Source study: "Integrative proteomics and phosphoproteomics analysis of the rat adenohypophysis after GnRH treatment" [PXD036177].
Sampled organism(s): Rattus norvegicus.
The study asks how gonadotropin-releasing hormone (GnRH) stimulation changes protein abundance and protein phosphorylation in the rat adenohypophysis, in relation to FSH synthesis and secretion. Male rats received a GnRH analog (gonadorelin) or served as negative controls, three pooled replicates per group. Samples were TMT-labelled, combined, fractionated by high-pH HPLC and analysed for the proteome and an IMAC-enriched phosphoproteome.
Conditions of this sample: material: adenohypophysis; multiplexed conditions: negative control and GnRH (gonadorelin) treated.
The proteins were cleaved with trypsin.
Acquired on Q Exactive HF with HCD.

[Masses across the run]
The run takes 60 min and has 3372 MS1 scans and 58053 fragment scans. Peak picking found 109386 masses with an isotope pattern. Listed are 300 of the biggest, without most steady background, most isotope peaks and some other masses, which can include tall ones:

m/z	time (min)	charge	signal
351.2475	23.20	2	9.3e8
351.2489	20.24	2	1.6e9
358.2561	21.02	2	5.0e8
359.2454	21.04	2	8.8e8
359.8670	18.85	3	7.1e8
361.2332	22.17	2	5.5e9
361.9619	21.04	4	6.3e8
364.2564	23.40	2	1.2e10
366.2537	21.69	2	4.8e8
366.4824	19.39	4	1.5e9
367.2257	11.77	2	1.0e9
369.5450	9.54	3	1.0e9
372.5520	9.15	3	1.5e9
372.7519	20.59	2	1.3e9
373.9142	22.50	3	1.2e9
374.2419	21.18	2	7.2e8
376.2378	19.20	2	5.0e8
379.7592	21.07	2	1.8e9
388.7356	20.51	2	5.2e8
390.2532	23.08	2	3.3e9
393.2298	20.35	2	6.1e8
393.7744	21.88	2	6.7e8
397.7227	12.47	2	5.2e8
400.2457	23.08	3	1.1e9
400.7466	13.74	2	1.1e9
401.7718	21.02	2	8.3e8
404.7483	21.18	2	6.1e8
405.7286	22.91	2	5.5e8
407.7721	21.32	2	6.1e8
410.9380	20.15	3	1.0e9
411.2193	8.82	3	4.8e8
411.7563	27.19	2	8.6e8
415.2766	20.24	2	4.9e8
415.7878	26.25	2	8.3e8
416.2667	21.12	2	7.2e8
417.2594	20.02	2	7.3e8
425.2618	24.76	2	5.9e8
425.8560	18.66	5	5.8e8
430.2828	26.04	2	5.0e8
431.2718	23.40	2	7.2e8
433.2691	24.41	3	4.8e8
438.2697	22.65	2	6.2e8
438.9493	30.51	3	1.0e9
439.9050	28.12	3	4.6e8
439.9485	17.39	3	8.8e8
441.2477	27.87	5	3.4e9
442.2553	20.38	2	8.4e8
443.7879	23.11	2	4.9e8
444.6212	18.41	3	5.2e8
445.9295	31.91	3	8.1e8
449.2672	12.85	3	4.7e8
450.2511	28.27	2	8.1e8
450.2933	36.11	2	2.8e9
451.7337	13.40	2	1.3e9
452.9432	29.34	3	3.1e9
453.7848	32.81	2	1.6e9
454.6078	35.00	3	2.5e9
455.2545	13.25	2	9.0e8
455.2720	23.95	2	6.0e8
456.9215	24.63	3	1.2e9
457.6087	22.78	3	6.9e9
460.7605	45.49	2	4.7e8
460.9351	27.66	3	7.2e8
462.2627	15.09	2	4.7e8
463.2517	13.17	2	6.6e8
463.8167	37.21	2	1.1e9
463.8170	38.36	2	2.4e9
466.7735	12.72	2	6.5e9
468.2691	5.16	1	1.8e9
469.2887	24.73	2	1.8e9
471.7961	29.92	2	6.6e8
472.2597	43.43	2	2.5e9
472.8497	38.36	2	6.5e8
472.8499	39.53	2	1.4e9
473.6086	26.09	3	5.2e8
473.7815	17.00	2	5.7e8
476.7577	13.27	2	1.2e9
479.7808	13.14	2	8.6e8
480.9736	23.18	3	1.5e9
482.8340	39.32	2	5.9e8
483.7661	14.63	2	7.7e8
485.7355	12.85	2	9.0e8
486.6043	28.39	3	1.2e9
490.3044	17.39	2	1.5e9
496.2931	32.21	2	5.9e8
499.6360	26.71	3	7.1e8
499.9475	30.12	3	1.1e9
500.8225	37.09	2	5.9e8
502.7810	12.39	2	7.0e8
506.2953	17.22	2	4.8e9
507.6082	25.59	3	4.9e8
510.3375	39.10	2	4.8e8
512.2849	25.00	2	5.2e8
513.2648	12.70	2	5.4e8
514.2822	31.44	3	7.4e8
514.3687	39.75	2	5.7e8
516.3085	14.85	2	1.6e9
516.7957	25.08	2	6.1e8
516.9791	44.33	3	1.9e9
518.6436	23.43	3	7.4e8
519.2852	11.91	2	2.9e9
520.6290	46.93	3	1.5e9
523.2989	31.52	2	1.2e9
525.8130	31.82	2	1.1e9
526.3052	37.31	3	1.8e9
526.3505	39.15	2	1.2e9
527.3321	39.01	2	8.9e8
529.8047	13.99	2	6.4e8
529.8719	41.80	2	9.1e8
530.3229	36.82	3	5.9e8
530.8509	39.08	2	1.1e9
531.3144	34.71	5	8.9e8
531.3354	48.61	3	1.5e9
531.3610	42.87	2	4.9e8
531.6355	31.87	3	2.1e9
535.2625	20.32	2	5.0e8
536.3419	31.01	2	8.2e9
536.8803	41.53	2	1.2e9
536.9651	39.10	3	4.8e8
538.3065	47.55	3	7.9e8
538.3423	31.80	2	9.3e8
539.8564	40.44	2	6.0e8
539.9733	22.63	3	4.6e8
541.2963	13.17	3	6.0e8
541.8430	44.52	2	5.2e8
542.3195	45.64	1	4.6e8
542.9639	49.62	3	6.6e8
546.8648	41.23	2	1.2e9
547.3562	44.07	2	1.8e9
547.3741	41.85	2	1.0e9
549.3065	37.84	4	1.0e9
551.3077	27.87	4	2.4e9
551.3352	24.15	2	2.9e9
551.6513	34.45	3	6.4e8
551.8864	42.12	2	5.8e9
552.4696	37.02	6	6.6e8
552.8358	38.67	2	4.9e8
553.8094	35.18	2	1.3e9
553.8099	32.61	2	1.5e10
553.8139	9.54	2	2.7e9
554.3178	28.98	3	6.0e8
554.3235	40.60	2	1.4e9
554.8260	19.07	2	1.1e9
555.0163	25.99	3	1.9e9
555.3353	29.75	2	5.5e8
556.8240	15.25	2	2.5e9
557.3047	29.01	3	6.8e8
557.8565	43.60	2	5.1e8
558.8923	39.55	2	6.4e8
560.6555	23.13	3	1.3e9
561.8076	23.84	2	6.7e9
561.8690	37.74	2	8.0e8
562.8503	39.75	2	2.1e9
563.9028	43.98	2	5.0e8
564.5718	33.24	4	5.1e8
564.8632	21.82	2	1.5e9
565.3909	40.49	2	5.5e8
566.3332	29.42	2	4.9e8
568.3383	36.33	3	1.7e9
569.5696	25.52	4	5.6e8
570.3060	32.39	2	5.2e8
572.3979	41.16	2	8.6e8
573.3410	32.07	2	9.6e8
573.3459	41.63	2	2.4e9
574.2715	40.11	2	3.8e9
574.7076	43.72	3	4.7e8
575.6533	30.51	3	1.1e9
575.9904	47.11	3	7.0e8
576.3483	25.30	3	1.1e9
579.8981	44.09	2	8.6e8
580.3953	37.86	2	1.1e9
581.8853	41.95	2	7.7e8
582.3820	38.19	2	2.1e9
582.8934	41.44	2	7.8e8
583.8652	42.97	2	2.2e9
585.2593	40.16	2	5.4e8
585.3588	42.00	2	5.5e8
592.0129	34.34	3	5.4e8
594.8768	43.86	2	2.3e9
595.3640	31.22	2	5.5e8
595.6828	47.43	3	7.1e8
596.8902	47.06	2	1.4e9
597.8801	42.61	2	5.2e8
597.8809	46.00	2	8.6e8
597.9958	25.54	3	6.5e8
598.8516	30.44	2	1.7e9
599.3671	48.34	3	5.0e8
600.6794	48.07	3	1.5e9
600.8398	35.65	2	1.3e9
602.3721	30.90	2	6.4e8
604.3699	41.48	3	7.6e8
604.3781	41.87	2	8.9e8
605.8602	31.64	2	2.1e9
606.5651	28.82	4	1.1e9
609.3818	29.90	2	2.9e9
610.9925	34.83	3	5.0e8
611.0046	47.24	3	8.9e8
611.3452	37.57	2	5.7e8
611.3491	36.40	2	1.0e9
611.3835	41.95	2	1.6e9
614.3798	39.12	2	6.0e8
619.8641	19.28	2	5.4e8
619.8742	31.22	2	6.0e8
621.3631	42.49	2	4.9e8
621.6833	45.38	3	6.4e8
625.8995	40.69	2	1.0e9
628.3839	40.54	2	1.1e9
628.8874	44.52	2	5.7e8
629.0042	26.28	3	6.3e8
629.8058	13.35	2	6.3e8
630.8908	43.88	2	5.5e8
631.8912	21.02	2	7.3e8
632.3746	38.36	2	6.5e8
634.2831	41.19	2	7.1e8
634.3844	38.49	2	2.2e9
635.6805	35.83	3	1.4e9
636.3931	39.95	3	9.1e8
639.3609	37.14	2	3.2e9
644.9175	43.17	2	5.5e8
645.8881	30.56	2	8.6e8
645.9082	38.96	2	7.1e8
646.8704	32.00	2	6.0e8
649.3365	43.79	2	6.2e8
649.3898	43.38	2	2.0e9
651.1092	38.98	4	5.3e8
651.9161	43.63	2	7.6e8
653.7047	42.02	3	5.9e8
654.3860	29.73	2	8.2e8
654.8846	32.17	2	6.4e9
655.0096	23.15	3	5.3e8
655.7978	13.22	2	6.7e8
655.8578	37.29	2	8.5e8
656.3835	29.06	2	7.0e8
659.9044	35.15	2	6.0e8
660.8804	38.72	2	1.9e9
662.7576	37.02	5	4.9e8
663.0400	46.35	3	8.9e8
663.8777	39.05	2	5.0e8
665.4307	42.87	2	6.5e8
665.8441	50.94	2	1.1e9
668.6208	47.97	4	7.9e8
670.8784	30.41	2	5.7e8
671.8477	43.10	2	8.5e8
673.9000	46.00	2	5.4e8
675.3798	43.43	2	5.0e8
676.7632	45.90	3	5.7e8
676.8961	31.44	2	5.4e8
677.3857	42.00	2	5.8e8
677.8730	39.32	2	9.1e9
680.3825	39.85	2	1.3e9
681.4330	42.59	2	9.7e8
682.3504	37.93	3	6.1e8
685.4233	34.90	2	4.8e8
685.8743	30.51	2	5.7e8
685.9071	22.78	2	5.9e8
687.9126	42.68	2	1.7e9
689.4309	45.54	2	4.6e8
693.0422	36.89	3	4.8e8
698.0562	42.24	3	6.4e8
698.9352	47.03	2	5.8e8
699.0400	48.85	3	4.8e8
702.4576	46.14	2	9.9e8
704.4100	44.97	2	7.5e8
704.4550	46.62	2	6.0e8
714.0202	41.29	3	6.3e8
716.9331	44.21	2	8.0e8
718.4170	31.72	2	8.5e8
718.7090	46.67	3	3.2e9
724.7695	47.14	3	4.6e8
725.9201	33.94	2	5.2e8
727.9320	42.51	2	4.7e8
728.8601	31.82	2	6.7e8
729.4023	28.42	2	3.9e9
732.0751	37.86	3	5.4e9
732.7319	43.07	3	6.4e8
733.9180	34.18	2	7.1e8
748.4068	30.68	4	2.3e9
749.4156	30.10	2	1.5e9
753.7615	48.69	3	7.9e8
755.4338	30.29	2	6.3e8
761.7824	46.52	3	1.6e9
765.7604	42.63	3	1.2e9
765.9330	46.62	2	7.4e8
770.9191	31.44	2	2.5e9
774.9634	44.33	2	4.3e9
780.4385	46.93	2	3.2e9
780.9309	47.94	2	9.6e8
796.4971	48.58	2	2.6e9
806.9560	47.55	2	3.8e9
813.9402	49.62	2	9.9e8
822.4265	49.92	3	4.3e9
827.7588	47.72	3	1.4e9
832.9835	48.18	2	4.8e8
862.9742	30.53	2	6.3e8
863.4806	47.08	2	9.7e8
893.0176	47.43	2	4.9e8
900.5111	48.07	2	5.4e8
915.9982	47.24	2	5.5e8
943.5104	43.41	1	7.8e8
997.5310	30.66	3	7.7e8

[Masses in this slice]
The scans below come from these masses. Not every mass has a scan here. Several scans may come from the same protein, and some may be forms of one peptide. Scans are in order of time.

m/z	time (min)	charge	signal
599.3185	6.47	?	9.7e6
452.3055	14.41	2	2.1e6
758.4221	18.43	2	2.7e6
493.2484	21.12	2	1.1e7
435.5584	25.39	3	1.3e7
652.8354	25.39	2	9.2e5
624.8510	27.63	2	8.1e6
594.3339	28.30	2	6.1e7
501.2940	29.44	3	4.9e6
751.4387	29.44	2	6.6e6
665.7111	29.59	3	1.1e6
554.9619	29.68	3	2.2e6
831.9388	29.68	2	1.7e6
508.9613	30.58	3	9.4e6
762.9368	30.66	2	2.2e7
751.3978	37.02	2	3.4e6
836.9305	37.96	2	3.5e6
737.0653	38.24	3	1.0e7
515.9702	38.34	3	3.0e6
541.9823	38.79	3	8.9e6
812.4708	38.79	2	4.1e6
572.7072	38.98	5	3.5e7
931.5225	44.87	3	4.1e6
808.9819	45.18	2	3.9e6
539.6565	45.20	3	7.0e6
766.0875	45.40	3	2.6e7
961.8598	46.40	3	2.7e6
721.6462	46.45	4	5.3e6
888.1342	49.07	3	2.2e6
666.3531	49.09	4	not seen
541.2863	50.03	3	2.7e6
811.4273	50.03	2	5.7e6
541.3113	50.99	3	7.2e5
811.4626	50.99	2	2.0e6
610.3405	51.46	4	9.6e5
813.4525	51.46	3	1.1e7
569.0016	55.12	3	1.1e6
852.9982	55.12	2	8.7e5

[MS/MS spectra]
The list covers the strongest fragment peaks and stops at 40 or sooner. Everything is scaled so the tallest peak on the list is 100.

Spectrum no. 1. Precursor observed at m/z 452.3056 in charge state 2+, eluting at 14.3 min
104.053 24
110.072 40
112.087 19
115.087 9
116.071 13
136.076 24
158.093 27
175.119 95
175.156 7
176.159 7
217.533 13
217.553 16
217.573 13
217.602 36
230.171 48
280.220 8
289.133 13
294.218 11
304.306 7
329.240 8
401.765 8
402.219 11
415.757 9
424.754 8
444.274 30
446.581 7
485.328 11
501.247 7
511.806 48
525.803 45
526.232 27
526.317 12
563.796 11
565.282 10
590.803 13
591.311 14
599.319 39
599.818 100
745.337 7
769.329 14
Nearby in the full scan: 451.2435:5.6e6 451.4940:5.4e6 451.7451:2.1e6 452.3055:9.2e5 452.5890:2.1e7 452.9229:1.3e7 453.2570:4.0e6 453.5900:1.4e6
Explained peaks: no ion series assigned
Rank 1: unknown

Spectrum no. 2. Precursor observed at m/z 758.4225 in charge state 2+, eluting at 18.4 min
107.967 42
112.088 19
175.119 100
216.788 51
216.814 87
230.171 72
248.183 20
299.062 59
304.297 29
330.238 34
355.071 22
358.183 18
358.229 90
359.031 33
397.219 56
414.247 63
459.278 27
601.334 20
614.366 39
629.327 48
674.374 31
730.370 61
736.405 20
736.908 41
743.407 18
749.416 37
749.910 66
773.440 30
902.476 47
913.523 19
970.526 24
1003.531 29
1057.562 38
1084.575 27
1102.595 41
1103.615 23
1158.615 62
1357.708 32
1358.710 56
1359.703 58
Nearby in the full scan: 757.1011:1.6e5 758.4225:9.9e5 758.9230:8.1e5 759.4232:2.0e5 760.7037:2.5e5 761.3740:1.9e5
Explained peaks: R-NH3 immonium 112.09, y1 175.12, cleaved tag 230.17, a1 330.24, b1 358.23, y4-NH3 397.22, y4 414.25, b2 459.28, y6 614.37, b4 674.37, y7 743.41, precursor-H2O++ 749.42, precursor-NH3++ 749.91, b5 773.44, b6 902.48, y9 970.53, b7 1003.53, y10 1057.56, b8-H2O 1084.58, b8 1102.60, y11 1158.62
Rank 1: [TMT6plex]-QTSQVETVPAAR
Confidence: 99%
From: Unc-80 homolog, NALCN channel complex subunit (Unc80, D3ZXX3)

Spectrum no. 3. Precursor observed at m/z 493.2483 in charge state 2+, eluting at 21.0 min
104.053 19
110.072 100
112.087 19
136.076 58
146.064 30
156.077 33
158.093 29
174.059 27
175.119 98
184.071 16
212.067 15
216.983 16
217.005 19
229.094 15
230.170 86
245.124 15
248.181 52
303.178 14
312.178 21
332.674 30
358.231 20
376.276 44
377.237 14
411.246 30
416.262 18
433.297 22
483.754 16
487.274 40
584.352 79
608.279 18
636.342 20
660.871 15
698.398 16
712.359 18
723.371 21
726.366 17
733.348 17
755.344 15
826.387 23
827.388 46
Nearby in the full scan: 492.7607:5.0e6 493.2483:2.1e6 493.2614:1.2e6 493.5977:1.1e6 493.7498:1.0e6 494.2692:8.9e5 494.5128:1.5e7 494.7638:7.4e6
Explained peaks: M immonium 104.05, R-NH3 immonium 112.09, a1 146.06, y1-NH3 158.09, b1 174.06, y1 175.12, y2 303.18, y3 416.26, y5 584.35, y6 698.40
Rank 1: [Acetyl]-MNNPAIQR
Confidence: 99%
From: Insulin-degrading enzyme (Ide, P35559)

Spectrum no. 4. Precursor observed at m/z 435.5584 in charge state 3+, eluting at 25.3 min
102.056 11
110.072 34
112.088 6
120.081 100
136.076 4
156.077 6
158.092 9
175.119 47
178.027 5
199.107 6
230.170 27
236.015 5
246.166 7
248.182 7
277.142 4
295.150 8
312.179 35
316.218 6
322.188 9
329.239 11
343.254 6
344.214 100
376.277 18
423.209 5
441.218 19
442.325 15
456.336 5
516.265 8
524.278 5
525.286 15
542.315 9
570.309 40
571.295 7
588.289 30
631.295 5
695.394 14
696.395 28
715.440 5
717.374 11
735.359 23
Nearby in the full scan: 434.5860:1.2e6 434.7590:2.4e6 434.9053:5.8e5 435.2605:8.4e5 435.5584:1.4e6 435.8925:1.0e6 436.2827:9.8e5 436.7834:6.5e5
Explained peaks: E immonium 102.06, H immonium 110.07, R-NH3 immonium 112.09, F immonium 120.08, y1-NH3 158.09, y1 175.12, cleaved tag 230.17, y2-NH3 295.15, y2 312.18, a1 316.22, b1 344.21, y3-H2O 423.21, y3 441.22, a3 542.32, b3 570.31, y4 588.29, b4 717.37, y5 735.36
Rank 1: [TMT6plex]-NPEFFEHR
Confidence: 99%
From: Bifunctional 3'-phosphoadenosine 5'-phosphosulfate synthase 1 (Papss1, A0A0G2K0L0)

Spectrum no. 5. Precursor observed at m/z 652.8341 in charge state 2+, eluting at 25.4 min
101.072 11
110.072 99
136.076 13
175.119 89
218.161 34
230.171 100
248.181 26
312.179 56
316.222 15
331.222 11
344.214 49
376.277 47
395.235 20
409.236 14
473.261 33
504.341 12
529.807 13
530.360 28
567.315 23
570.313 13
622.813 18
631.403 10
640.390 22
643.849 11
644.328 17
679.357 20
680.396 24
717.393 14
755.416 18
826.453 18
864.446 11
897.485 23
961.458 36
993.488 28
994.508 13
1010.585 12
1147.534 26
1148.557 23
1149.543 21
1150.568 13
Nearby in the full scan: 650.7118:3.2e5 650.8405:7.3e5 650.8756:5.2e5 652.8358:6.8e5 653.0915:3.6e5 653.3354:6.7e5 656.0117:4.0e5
Same neutral mass as scan 4, at another charge and at about the same time. The peaks in common include scan 4's b1, b3, y1 and y2.
Explained peaks: H immonium 110.07, y1 175.12, cleaved tag 230.17, y2 312.18, a1 316.22, b1 344.21, b3 570.31, precursor-NH3++ 644.33, b5 864.45, y7 961.46, b6 993.49
Rank 1: [TMT6plex]-NPEFFEHR
Confidence: 98%
From: Bifunctional 3'-phosphoadenosine 5'-phosphosulfate synthase 1 (Papss1, A0A0G2K0L0)

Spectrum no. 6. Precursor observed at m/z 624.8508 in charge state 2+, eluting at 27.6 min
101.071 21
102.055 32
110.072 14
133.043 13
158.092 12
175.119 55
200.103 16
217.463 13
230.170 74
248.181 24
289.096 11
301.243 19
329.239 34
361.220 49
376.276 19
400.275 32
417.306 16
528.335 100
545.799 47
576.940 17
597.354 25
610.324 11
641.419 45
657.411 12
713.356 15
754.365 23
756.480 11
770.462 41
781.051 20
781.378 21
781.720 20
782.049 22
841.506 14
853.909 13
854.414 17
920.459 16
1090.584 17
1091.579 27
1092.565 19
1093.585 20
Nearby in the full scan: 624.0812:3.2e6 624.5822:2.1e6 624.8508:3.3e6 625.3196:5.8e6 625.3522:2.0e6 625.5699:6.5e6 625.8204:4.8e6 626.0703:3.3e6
Explained peaks: Q immonium 101.07, C(cam) immonium 133.04, y1-NH3 158.09, y1 175.12, cleaved tag 230.17, a1 301.24, b1 329.24, b4 657.41, b5 756.48, y8 920.46
Rank 1: [TMT6plex]-VQSIVC[Carbamidomethyl]TGR
Confidence: 99%
From: Pappalysin 2 (Pappa2, A0A0G2JU68)

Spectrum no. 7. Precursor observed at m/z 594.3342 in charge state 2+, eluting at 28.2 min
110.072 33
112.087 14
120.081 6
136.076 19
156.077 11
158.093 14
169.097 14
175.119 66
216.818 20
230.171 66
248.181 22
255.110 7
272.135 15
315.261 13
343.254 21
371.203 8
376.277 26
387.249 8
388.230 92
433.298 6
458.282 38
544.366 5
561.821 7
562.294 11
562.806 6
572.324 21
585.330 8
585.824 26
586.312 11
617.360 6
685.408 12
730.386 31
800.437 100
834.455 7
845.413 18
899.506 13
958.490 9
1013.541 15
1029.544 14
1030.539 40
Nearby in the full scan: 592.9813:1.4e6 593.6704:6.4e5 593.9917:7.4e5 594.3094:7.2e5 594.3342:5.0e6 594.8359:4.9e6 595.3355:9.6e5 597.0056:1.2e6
Explained peaks: R-NH3 immonium 112.09, y1-NH3 158.09, y1 175.12, cleaved tag 230.17, y2-NH3 272.14, a1 315.26, b1 343.25, y3-NH3 371.20, y3 388.23, b2 458.28, b3 572.32, precursor-H2O++ 585.33, precursor-NH3++ 585.82, b4 685.41, y6 730.39, b5 800.44, y7 845.41, b6 899.51, b7 1013.54
Rank 1: [TMT6plex]-IDNLDVNR
Confidence: 99%
From: PC4 and SFRS1-interacting protein (Psip1, Q812D1)

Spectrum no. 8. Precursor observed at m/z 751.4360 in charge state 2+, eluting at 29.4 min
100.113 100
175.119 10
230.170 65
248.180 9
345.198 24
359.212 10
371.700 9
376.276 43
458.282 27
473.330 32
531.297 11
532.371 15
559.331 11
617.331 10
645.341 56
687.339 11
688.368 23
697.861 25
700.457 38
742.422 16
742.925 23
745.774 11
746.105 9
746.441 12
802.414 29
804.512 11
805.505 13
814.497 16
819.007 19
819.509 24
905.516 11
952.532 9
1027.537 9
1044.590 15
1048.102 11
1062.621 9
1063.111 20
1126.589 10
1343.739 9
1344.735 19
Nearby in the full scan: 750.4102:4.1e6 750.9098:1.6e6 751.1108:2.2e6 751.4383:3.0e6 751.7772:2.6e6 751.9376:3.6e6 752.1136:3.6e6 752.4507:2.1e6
Explained peaks: cleaved tag 230.17, b1 345.20, y1 376.28, b2 458.28, y3 532.37, b3 559.33, b4 688.37, y5 700.46, precursor-H2O++ 742.42, precursor-NH3++ 742.93, b5 802.41, y6 814.50, b8 1027.54, y8 1044.59, b9 1126.59
Rank 1: [TMT6plex]-DLTENPAGVK[TMT6plex]
Confidence: 99%
From: Pappalysin 2 (Pappa2, A0A0G2JU68)

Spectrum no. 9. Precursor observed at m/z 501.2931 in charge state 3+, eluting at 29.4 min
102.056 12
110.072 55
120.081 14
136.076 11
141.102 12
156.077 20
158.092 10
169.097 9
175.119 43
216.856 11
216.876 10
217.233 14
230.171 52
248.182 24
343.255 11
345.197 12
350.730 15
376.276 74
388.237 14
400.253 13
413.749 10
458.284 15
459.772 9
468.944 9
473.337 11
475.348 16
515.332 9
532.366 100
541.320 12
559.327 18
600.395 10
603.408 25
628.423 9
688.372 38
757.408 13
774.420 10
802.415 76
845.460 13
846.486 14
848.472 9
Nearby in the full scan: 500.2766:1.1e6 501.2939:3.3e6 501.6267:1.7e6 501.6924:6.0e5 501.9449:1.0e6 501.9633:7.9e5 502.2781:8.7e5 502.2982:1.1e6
The same neutral mass as scan 8, at another charge and at about the same time. Shared peaks include that scan's b1, b2, b3, b4, b5, y1 and y3.
Explained peaks: E immonium 102.06, PA-CO internal 141.10, PA internal 169.10, cleaved tag 230.17, b1 345.20, y5++ 350.73, y1 376.28, b2 458.28, y2 475.35, y3-NH3 515.33, y3 532.37, b3-H2O 541.32, b3 559.33, y4 603.41, b4 688.37, a5 774.42, b5 802.42
Rank 1: [TMT6plex]-DLTENPAGVK[TMT6plex]
Confidence: 99%
From: Pappalysin 2 (Pappa2, A0A0G2JU68)

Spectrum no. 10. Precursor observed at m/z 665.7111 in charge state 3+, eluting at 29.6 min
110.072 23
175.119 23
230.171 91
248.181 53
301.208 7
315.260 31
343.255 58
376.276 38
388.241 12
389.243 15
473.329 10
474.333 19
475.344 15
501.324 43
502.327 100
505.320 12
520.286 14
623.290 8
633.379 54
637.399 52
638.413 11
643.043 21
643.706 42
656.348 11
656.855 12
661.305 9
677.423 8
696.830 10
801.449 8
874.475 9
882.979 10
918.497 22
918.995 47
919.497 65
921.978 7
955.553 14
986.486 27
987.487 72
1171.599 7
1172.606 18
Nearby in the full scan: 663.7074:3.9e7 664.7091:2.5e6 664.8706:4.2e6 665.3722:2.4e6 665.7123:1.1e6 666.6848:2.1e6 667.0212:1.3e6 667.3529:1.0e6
Explained peaks: cleaved tag 230.17, y1 376.28, y2 475.34, b4++ 520.29, y3 638.41, y9++ 801.45, y6 955.55
Rank 1: [TMT6plex]-YEC[Carbamidomethyl]K[TMT6plex]PGYYVK[TMT6plex] selected as M+1
Confidence: 70%
From: Pappalysin 2 (Pappa2, A0A0G2JU68), if the peptide is right

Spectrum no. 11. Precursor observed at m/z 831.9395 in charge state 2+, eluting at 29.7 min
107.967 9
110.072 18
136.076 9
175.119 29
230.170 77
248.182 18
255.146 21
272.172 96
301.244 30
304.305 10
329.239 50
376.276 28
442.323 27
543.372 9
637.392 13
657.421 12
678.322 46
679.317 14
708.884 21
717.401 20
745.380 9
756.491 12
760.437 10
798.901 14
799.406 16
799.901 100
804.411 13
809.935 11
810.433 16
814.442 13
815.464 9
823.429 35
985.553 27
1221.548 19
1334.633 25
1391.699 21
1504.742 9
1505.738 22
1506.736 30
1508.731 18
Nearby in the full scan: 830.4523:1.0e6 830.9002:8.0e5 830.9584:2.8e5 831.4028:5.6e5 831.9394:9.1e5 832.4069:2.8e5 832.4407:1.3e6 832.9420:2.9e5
Explained peaks: Y immonium 136.08, y1 175.12, cleaved tag 230.17, y2-NH3 255.15, y2 272.17, a1 301.24, b1 329.24, b2 442.32, b3 543.37, b4 657.42, y5 678.32, b5 756.49, precursor-NH3++ 823.43, b7 985.55, y10 1221.55, y11 1334.63, b10 1391.70
Rank 1: [TMT6plex]-VITNVNDNYEPR
Confidence: 99%
From: Complement C1q subcomponent subunit B (C1qb, P31721)

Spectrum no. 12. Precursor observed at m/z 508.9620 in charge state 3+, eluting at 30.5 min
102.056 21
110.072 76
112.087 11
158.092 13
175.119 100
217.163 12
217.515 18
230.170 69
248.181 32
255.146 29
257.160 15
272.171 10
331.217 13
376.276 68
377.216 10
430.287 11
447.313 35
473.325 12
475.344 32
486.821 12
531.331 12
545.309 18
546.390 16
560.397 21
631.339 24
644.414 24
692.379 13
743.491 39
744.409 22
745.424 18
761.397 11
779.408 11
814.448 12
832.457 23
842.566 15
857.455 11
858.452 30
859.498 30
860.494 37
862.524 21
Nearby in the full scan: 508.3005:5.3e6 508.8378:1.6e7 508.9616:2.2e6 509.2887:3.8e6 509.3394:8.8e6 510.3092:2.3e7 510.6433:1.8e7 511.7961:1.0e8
Explained peaks: E immonium 102.06, cleaved tag 230.17, y1 376.28, y2 475.34, y3 546.39, b4 692.38, b5-H2O 761.40, b5 779.41
Rank 1: [TMT6plex]-IYGESAEAVK[TMT6plex]
Confidence: 99%
From: RNA-binding protein FXR1 (Fxr1, Q5XI81)

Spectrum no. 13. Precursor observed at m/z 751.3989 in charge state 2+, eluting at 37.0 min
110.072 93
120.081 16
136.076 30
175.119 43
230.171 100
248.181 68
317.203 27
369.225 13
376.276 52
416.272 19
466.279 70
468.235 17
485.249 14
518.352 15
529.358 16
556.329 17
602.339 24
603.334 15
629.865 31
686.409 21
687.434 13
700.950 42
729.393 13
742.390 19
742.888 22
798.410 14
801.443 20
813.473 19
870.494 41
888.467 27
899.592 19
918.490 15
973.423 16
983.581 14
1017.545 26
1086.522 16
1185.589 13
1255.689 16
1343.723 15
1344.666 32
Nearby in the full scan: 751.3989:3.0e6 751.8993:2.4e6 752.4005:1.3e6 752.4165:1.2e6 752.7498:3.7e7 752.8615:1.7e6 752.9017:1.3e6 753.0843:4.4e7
Explained peaks: F immonium 120.08, Y immonium 136.08, y1 175.12, cleaved tag 230.17, b1 317.20, b2 416.27, y3 485.25, b3 529.36, b5 687.43, precursor-H2O++ 742.39, precursor-NH3++ 742.89, b7-H2O 870.49, y8 973.42, b8 1017.55, y9 1086.52, y10 1185.59
Rank 1: [TMT6plex]-SVLSANSEYFR
Confidence: 99%
From: Zinc finger and BTB domain-containing protein 11 (Zbtb11, D3ZDP9)

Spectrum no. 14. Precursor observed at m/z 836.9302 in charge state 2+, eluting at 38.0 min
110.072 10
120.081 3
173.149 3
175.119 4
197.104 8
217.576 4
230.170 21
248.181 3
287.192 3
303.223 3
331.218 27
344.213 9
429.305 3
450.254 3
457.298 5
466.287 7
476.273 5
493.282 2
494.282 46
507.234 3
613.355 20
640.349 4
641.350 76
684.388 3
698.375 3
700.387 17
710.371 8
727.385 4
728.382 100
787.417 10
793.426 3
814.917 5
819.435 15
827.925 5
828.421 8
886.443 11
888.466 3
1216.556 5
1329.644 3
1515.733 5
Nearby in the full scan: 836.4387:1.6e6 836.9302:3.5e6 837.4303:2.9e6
Explained peaks: F immonium 120.08, y1 175.12, cleaved tag 230.17, b1 344.21, a2 429.31, b2 457.30, b5 787.42, precursor-H2O++ 827.93, precursor-NH3++ 828.42, y8 886.44, b6 888.47, y11 1216.56, y12 1329.64
Rank 1: [TMT6plex]-NISQDTFGTTFGR
Confidence: 90%
From: Ribosome production factor 2 homolog (Rpf2, A0A8I5ZMX0)

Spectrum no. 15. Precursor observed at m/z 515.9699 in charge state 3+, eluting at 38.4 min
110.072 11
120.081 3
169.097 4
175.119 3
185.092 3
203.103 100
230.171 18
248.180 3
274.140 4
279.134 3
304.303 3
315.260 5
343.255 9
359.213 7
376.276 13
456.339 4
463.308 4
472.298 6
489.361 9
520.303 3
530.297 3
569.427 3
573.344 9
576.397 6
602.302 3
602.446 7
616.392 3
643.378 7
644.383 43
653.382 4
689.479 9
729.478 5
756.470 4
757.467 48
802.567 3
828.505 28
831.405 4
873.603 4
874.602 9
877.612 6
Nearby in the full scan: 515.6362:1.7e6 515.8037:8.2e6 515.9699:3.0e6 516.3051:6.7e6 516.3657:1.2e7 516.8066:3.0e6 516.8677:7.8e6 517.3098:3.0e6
Explained peaks: H immonium 110.07, cleaved tag 230.17, y1 376.28, b2 530.30, b3 643.38, y3 653.38, b4 756.47
Rank 1: [TMT6plex]-WNLIHYNK[TMT6plex]
Confidence: 90%
From: Unc-80 homolog, NALCN channel complex subunit (Unc80, D3ZXX3)

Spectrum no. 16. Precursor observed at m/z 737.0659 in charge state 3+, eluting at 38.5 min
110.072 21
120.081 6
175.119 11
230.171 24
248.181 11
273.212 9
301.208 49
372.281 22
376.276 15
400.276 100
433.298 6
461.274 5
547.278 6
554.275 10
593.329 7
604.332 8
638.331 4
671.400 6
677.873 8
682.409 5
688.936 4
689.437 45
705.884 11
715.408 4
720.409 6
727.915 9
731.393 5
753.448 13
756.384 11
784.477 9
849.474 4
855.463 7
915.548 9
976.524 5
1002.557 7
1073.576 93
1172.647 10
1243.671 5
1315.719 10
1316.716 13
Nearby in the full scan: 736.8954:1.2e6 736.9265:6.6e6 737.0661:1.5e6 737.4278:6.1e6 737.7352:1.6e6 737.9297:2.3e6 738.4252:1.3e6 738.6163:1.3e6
Explained peaks: H immonium 110.07, F immonium 120.08, cleaved tag 230.17, y1 376.28, y2 433.30, b7++ 461.27, y3 593.33, b10++ 604.33, b5 671.40, b11++ 677.87, precursor-NH3+++ 731.39, y4 756.38, b6 784.48, y5 855.46
Rank 1: [TMT6plex]-IAAEGIHTGQFVYC[Carbamidomethyl]GK[TMT6plex]
Confidence: 98%
From: Large ribosomal subunit protein uL2 (Rpl8, P62919)

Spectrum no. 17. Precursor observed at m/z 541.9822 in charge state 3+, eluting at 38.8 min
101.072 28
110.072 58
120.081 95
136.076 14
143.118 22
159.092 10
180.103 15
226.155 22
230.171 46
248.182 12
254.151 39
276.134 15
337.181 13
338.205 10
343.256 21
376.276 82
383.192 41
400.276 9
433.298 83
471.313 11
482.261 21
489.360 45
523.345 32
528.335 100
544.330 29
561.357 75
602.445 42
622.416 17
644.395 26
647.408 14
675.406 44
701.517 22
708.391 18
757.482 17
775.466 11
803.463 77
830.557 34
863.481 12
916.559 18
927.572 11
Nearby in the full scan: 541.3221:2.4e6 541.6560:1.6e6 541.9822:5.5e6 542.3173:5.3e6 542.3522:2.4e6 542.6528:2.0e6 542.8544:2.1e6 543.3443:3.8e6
Explained peaks: Q immonium 101.07, F immonium 120.08, cleaved tag 230.17, QF internal 276.13, b1 343.26, y1 376.28, b2 400.28, y2 433.30, b3 528.34, y3-NH3 544.33, y3 561.36, y4-CH4SO 644.40, a4 647.41, b4 675.41, y4 708.39, y5-CH4SO 757.48, a5 775.47, b5 803.46
Rank 1: [TMT6plex]-IGQFQLM[Oxidation]QGK[TMT6plex]
Confidence: 99%
From: Isovaleryl-CoA dehydrogenase, mitochondrial (Ivd, P12007)

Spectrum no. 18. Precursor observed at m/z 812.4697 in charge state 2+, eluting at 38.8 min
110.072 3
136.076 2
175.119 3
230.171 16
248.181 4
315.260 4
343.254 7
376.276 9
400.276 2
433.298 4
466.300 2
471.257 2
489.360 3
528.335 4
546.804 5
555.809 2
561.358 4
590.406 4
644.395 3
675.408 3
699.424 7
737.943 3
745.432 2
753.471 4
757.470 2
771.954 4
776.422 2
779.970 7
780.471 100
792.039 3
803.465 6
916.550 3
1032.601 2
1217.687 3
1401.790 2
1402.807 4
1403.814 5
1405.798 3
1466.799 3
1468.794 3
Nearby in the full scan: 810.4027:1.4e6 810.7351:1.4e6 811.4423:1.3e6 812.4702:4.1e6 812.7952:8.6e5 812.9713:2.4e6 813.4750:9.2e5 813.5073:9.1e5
Same neutral mass as scan 17, in a different charge state and at about the same time. Recurring here: scan 17's b1, b2, b3, b4, b5, y1, y2 and y3.
Explained peaks: cleaved tag 230.17, a1 315.26, b1 343.25, y1 376.28, b2 400.28, y2 433.30, b3 528.34, y3 561.36, y4-CH4SO 644.40, b4 675.41, precursor-CH4SO++ 780.47, b5 803.47, b6 916.55, y7-CH4SO 1032.60, y9-CH4SO 1217.69
Rank 1: [TMT6plex]-IGQFQLM[Oxidation]QGK[TMT6plex]
Confidence: 99%
From: Isovaleryl-CoA dehydrogenase, mitochondrial (Ivd, P12007)

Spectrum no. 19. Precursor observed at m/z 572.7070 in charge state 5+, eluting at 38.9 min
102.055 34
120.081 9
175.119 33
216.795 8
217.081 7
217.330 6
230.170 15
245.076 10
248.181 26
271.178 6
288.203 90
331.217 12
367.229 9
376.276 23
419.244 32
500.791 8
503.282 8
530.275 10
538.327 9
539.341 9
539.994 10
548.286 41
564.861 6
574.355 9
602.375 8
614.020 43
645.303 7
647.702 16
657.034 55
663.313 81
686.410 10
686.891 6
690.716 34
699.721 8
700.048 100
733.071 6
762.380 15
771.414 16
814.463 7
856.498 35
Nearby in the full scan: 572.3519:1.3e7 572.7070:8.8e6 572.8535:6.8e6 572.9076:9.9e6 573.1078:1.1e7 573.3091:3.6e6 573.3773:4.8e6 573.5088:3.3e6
Explained peaks: no ion series assigned
Rank 1: unknown

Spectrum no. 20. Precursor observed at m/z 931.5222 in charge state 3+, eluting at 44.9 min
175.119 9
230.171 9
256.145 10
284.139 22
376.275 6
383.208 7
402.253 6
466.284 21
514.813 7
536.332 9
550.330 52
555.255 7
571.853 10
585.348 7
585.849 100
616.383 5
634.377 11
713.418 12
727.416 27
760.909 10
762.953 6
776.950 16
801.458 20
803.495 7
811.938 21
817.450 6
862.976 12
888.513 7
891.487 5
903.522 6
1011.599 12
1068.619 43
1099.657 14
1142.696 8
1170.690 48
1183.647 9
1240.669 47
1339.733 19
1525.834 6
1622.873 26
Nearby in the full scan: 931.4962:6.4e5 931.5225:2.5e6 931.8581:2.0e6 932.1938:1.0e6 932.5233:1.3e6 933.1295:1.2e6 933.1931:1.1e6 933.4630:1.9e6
Explained peaks: y1 175.12, cleaved tag 230.17, PW-CO internal 256.15, PW internal 284.14, PWV internal 383.21, b3++ 402.25, b4++ 466.28, b5++ 514.81, b6++ 550.33, PWVGD internal 555.26, b7++ 585.85, y5 616.38, b8++ 634.38, b9++ 727.42, b10++ 776.95, y7 801.46, y15++ 811.94, b12++ 862.98, b13++ 891.49, y9 1011.60, y10 1068.62, b6 1099.66, a7 1142.70, b7 1170.69, y11 1183.65, y12 1240.67, y13 1339.73, y15 1622.87
Rank 1: [TMT6plex]-K[TMT6plex]SEQPAAPWVGDGPIGQSQLLR
Confidence: 99%
From: Pappalysin 2 (Pappa2, A0A0G2JU68)

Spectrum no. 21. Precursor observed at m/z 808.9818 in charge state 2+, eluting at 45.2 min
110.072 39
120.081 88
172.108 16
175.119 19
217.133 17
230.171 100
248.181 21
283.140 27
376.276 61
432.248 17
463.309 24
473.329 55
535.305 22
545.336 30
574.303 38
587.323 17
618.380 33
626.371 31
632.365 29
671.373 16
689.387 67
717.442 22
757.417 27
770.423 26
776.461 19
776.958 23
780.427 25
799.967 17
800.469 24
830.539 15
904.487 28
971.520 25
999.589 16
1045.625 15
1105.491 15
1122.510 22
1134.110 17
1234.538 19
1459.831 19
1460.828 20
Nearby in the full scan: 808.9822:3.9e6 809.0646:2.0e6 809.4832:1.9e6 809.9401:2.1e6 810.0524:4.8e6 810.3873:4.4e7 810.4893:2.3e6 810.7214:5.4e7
Explained peaks: cleaved tag 230.17, y1 376.28, y4 618.38, y5 717.44, precursor-H2O++ 799.97, precursor-NH3++ 800.47, y6 830.54, b7 999.59, y8 1045.63
Rank 1: [TMT6plex]-GWVNTLVGGQK[TMT6plex]
Confidence: 99%
From: Insulin-degrading enzyme (Ide, P35559)

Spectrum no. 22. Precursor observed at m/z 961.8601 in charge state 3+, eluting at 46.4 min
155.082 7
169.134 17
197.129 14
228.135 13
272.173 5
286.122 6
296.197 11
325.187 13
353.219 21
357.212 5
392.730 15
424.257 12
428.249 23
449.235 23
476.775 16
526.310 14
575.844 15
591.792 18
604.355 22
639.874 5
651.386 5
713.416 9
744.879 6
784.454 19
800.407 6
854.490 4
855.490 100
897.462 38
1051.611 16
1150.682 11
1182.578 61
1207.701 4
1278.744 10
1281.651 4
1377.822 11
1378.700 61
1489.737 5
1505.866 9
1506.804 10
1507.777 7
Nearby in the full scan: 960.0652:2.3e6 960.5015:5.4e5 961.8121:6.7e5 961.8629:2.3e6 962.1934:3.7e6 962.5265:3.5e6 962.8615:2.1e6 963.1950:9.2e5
Explained peaks: PG internal 155.08, PV-CO internal 169.13, PV internal 197.13, VQ internal 228.14, y2 272.17, PGM internal 286.12, PVV internal 296.20, VQP internal 325.19, PVVG internal 353.22, VQPV internal 424.26, y8++ 449.24, y11++ 591.79, b6 713.42, y14-H2O++ 744.88, b7 784.45, y7 800.41, b8 855.49, y8 897.46, b10 1051.61, b11 1150.68, y11 1182.58, b12 1207.70, b13 1278.74, y12 1281.65, y13 1378.70, y14-NH3 1489.74, b15 1505.87
Rank 1: [TMT6plex]-AVQGGAAAPVVGAVQPVPGMPPMTQAPR
Confidence: 99%
From: U1 small nuclear ribonucleoprotein A (Snrpa, A0A9K3Y6T2)

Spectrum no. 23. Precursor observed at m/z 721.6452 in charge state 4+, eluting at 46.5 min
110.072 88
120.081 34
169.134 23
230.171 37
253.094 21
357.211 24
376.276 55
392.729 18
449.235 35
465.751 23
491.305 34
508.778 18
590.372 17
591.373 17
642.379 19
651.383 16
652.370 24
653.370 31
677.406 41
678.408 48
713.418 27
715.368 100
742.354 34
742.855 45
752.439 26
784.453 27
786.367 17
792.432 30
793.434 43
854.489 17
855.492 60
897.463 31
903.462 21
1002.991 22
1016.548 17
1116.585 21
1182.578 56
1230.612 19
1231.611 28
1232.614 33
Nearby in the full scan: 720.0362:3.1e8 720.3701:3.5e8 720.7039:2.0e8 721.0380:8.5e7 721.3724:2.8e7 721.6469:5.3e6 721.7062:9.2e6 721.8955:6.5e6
The same neutral mass as scan 22, in a different charge state and at about the same time. Shared peaks include that scan's b6, b7, b8, y8, y8++ and y11.
Explained peaks: cleaved tag 230.17, y8++ 449.24, b5 642.38, b6 713.42, b7 784.45, b8 855.49, y8 897.46, y11 1182.58
Rank 1: [TMT6plex]-AVQGGAAAPVVGAVQPVPGMPPMTQAPR
Confidence: 60%
From: U1 small nuclear ribonucleoprotein A (Snrpa, A0A9K3Y6T2), if the peptide is right

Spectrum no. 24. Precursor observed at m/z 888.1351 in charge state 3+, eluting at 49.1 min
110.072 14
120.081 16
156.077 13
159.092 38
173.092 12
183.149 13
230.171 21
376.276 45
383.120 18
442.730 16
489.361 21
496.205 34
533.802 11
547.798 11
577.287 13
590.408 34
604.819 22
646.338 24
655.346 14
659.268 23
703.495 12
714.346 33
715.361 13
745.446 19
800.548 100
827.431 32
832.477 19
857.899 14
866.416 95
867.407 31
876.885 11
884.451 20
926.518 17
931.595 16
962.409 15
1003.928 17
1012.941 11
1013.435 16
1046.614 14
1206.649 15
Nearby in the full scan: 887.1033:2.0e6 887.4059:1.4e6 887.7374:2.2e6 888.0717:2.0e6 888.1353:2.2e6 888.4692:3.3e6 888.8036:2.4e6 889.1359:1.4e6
Explained peaks: H immonium 110.07, F immonium 120.08, cleaved tag 230.17, y1 376.28, b6++ 442.73, y2 489.36, b8++ 547.80, b3 577.29, y3 590.41, b9++ 604.82, b10-H2O++ 646.34, b10++ 655.35, y4 703.50, b4 714.35, y5 800.55, b5 827.43, b13-NH3++ 857.90, b13++ 866.42, b6 884.45, y6 931.60, y7 1046.61, y8 1206.65
Rank 1: [TMT6plex]-ESMHLGPLNTFC[Carbamidomethyl]DMPLTIK[TMT6plex]
Confidence: 99%
From: Pappalysin 2 (Pappa2, A0A0G2JU68)

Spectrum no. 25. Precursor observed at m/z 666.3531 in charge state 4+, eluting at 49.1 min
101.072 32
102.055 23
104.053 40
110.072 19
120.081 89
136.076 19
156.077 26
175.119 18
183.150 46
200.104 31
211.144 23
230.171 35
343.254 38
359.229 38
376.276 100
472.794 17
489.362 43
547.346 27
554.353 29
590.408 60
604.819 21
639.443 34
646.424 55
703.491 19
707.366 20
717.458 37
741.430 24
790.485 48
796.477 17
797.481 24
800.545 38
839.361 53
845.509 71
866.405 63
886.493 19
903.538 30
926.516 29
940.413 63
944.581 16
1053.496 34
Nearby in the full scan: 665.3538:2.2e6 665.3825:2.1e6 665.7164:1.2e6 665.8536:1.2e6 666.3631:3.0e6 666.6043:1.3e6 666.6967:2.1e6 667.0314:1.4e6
The same neutral mass as scan 24, at another charge and at about the same time. Recurring here: scan 24's b9++, b13++, y1, y2, y3, y4 and y5.
Explained peaks: E immonium 102.06, M immonium 104.05, H immonium 110.07, F immonium 120.08, cleaved tag 230.17, y1 376.28, y2 489.36, y3 590.41, b9++ 604.82, y4 703.49, y5 800.55, b13++ 866.41
Rank 1: [TMT6plex]-ESMHLGPLNTFC[Carbamidomethyl]DMPLTIK[TMT6plex]
Confidence: 90%
From: Pappalysin 2 (Pappa2, A0A0G2JU68)
Probably co-isolated: [TMT6plex]-AVFVAQVLTGDYGQGSR (3+, m/z 666.36): y1 175.12, b3 547.35, y8 839.36, b6 845.51, y9 940.41, b7 944.58, y10 1053.50

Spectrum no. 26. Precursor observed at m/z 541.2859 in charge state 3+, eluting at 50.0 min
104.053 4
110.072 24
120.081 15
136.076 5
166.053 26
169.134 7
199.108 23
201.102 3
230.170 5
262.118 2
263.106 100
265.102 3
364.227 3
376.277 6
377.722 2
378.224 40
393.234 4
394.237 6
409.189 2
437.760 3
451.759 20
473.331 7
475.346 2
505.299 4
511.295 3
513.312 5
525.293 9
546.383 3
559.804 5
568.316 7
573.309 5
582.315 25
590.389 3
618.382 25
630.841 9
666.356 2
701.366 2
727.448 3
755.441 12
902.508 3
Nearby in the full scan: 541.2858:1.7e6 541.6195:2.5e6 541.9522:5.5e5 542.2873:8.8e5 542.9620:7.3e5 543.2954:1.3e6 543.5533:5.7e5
Explained peaks: M immonium 104.05, H immonium 110.07, F immonium 120.08, y1 166.05, y2-CH4SO 199.11, cleaved tag 230.17, FN internal 262.12, y2 263.11, b5++ 378.22, FFN internal 409.19, b6++ 451.76, b3 505.30, b7++ 525.29, b8-H2O++ 573.31, b8++ 582.32, a4 590.39, b4 618.38, b9++ 630.84, a5 727.45, b5 755.44, b6 902.51
Rank 1: [TMT6plex]-FAGLHFFNPVPM[Oxidation]
Confidence: 98%
From: Hydroxyacyl-coenzyme A dehydrogenase, mitochondrial (Hadh, Q9WVK7)

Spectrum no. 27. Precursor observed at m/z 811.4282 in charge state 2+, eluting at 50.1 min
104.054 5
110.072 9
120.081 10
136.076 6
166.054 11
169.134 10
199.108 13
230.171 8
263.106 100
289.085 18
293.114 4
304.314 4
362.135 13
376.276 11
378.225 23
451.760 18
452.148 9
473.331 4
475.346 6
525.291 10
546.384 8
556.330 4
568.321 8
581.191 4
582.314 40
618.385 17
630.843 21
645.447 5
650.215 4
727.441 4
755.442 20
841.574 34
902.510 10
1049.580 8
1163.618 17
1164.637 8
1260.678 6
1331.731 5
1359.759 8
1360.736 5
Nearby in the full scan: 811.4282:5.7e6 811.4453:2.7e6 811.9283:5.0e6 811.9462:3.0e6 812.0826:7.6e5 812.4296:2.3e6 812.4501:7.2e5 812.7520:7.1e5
Same neutral mass as scan 26, at another charge and at about the same time. Shared peaks include that scan's b5, b6, b6++, b7++, b8++, b9++, y1 and y2.
Explained peaks: M immonium 104.05, H immonium 110.07, F immonium 120.08, y1 166.05, y2-CH4SO 199.11, cleaved tag 230.17, y2 263.11, b6++ 451.76, b7++ 525.29, b8++ 582.31, b4 618.39, b9++ 630.84, b5 755.44, b6 902.51, b7 1049.58, b8 1163.62, b9 1260.68, b10 1359.76
Rank 1: [TMT6plex]-FAGLHFFNPVPM[Oxidation]
Confidence: 90%
Competing matches: [TMT6plex]-FAGLHFFNPVP[Oxidation]M (10%)
From: Hydroxyacyl-coenzyme A dehydrogenase, mitochondrial (Hadh, Q9WVK7)

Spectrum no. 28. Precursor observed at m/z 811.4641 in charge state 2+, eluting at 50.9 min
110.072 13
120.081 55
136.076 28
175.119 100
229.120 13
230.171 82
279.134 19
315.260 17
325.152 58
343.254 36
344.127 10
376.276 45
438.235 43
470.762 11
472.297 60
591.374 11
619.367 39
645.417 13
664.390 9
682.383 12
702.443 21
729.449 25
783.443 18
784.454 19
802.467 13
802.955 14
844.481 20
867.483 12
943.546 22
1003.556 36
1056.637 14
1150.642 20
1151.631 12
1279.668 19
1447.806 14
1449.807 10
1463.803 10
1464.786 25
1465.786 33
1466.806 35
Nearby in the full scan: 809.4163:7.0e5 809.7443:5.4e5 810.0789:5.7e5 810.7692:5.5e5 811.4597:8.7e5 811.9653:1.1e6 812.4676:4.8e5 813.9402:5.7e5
Explained peaks: F immonium 120.08, Y immonium 136.08, y1 175.12, LD internal 229.12, cleaved tag 230.17, a1 315.26, b1 343.25, b2 472.30, a3 591.37, b3 619.37, precursor-NH3++ 802.96, b5 844.48, b6 943.55, y8 1003.56, b7 1056.64, y10 1279.67, b10 1447.81
Rank 1: [TMT6plex]-LEFPQVLYLDR
Confidence: 99%
From: Ubiquitin carboxyl-terminal hydrolase 25 (Usp25, A0A8I5ZPF8)

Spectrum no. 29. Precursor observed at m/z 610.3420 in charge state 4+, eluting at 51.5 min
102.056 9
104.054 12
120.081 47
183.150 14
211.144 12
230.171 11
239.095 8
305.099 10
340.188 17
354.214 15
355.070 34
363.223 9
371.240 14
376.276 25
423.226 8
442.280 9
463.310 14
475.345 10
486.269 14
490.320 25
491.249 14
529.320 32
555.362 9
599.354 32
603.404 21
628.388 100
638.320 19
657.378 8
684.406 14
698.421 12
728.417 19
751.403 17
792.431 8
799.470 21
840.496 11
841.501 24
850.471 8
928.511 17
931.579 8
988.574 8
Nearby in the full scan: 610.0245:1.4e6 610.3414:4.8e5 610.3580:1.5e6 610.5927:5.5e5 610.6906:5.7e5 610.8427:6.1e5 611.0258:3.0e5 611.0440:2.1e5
Explained peaks: E immonium 102.06, M immonium 104.05, F immonium 120.08, cleaved tag 230.17, y1 376.28, y2 490.32, b2 491.25, y3 603.40, b3 638.32, b4 751.40, b5 850.47, y6 931.58
Rank 1: [TMT6plex]-NM[Oxidation]FLVGEGDSVITQVLNK[TMT6plex]
Confidence: 90%
From: PC4 and SFRS1-interacting protein (Psip1, Q812D1)

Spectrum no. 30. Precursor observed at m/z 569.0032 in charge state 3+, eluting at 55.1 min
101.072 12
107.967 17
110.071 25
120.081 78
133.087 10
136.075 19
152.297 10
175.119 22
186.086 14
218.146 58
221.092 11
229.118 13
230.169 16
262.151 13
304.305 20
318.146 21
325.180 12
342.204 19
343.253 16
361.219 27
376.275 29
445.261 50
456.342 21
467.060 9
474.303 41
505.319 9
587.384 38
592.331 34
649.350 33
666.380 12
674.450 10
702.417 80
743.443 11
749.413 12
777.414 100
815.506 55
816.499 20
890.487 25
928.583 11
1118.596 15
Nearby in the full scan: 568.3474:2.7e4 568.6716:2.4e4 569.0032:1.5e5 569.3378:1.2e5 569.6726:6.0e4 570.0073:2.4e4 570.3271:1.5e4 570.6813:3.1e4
Explained peaks: Q immonium 101.07, F immonium 120.08, y1 175.12, GQ internal 186.09, LD internal 229.12, cleaved tag 230.17, y2 262.15, ILD internal 342.20, y3 361.22, b2 445.26, y4 474.30, y5 587.38, b3 592.33, b4 649.35, y6 702.42, a5 749.41, b5 777.41, y7 815.51, b6 890.49, y8 928.58, b8 1118.60
Rank 1: [TMT6plex]-SQFGQILDILVSR
Confidence: 99%
From: U1 small nuclear ribonucleoprotein A (Snrpa, A0A9K3Y6T2)

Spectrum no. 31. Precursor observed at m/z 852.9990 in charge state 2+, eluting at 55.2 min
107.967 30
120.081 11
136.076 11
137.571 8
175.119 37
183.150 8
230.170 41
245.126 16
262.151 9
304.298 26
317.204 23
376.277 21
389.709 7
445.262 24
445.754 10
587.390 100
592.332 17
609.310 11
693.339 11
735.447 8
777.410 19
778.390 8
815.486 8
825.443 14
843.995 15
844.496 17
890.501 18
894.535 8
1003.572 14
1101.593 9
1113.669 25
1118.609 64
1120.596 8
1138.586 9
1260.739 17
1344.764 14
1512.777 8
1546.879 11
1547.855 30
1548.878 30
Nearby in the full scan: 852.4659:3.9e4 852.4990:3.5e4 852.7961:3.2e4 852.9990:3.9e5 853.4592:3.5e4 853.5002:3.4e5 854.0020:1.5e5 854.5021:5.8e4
Same neutral mass as scan 30, in a different charge state and at about the same time. Recurring here: scan 30's b2, b3, b5, b6, b8, y1, y2 and y5.
Explained peaks: F immonium 120.08, y1 175.12, cleaved tag 230.17, y2-NH3 245.13, y2 262.15, b1 317.20, b2 445.26, y5 587.39, b3 592.33, b5 777.41, y7 815.49, precursor-H2O++ 844.00, precursor-NH3++ 844.50, b6 890.50, b7 1003.57, b8-NH3 1101.59, y10 1113.67, b8 1118.61, y11 1260.74, b10 1344.76
Rank 1: [TMT6plex]-SQFGQILDILVSR
Confidence: 99%
From: U1 small nuclear ribonucleoprotein A (Snrpa, A0A9K3Y6T2)

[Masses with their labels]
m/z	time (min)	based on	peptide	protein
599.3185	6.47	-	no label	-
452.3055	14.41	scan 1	no label	-
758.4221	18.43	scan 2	[TMT6plex]-QTSQVETVPAAR	Unc80
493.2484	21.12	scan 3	[Acetyl]-MNNPAIQR	Ide
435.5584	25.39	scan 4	[TMT6plex]-NPEFFEHR	Papss1
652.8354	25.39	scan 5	[TMT6plex]-NPEFFEHR	Papss1
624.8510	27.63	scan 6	[TMT6plex]-VQSIVC[Carbamidomethyl]TGR	Pappa2
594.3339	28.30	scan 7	[TMT6plex]-IDNLDVNR	Psip1
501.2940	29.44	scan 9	[TMT6plex]-DLTENPAGVK[TMT6plex]	Pappa2
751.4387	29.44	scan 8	[TMT6plex]-DLTENPAGVK[TMT6plex]	Pappa2
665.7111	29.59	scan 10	[TMT6plex]-YEC[Carbamidomethyl]K[TMT6plex]PGYYVK[TMT6plex] selected as M+1 (uncertain)	Pappa2, if the peptide is right
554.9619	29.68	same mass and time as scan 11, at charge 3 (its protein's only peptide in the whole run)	[TMT6plex]-VITNVNDNYEPR	C1qb (rests on one peptide)
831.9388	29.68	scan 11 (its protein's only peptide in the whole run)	[TMT6plex]-VITNVNDNYEPR	C1qb (rests on one peptide)
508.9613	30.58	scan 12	[TMT6plex]-IYGESAEAVK[TMT6plex]	Fxr1
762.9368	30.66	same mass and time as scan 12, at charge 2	[TMT6plex]-IYGESAEAVK[TMT6plex]	Fxr1
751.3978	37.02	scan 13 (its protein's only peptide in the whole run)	[TMT6plex]-SVLSANSEYFR	Zbtb11 (rests on one peptide)
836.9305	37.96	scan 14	[TMT6plex]-NISQDTFGTTFGR	Rpf2
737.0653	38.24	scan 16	[TMT6plex]-IAAEGIHTGQFVYC[Carbamidomethyl]GK[TMT6plex]	Rpl8
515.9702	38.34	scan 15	[TMT6plex]-WNLIHYNK[TMT6plex]	Unc80
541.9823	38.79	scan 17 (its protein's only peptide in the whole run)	[TMT6plex]-IGQFQLM[Oxidation]QGK[TMT6plex]	Ivd (rests on one peptide)
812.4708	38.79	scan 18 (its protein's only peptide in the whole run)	[TMT6plex]-IGQFQLM[Oxidation]QGK[TMT6plex]	Ivd (rests on one peptide)
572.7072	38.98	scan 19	no label	-
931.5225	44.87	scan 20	[TMT6plex]-K[TMT6plex]SEQPAAPWVGDGPIGQSQLLR	Pappa2
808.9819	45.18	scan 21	[TMT6plex]-GWVNTLVGGQK[TMT6plex]	Ide
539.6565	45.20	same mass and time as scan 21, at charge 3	[TMT6plex]-GWVNTLVGGQK[TMT6plex]	Ide
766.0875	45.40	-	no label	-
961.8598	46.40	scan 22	[TMT6plex]-AVQGGAAAPVVGAVQPVPGMPPMTQAPR	Snrpa
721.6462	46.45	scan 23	[TMT6plex]-AVQGGAAAPVVGAVQPVPGMPPMTQAPR (uncertain)	Snrpa, if the peptide is right
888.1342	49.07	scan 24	[TMT6plex]-ESMHLGPLNTFC[Carbamidomethyl]DMPLTIK[TMT6plex]	Pappa2
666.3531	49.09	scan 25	[TMT6plex]-ESMHLGPLNTFC[Carbamidomethyl]DMPLTIK[TMT6plex]	Pappa2
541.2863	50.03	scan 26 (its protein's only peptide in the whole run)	[TMT6plex]-FAGLHFFNPVPM[Oxidation]	Hadh (rests on one peptide)
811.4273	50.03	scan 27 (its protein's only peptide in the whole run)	[TMT6plex]-FAGLHFFNPVPM[Oxidation] (site uncertain)	Hadh (rests on one peptide)
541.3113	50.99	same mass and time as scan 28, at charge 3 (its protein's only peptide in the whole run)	[TMT6plex]-LEFPQVLYLDR	Usp25 (rests on one peptide)
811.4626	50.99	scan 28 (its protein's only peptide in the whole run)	[TMT6plex]-LEFPQVLYLDR	Usp25 (rests on one peptide)
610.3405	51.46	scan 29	[TMT6plex]-NM[Oxidation]FLVGEGDSVITQVLNK[TMT6plex]	Psip1
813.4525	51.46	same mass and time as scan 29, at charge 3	[TMT6plex]-NM[Oxidation]FLVGEGDSVITQVLNK[TMT6plex]	Psip1
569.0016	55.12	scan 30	[TMT6plex]-SQFGQILDILVSR	Snrpa
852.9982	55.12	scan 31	[TMT6plex]-SQFGQILDILVSR	Snrpa

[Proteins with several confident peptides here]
- Scans 2 and 15: 2 peptides of Unc-80 homolog, NALCN channel complex subunit (Unc80, D3ZXX3). These scans cover residues 2121-2128 and 2458-2469 of its 3332 residues.
- Scans 3 and 21: 2 peptides of Insulin-degrading enzyme (Ide, P35559). These scans cover residues 42-49 and 354-364 of its 1019 residues.
- Scans 6, 8, 9, 20, 24 and 25: 4 peptides of Pappalysin 2 (Pappa2, A0A0G2JU68). These scans cover residues 110-119, 121-142, 992-1010 and 1706-1714 of its 1788 residues. Scan 10 may belong here too.
- Scans 7 and 29: 2 peptides of PC4 and SFRS1-interacting protein (Psip1, Q812D1). These scans cover residues 363-370 and 423-440 of its 528 residues.
- Scans 22, 30 and 31: 2 peptides of U1 small nuclear ribonucleoprotein A (Snrpa, A0A9K3Y6T2). These scans cover residues 35-47 and 124-151 of its 281 residues. Scan 23 may belong here too.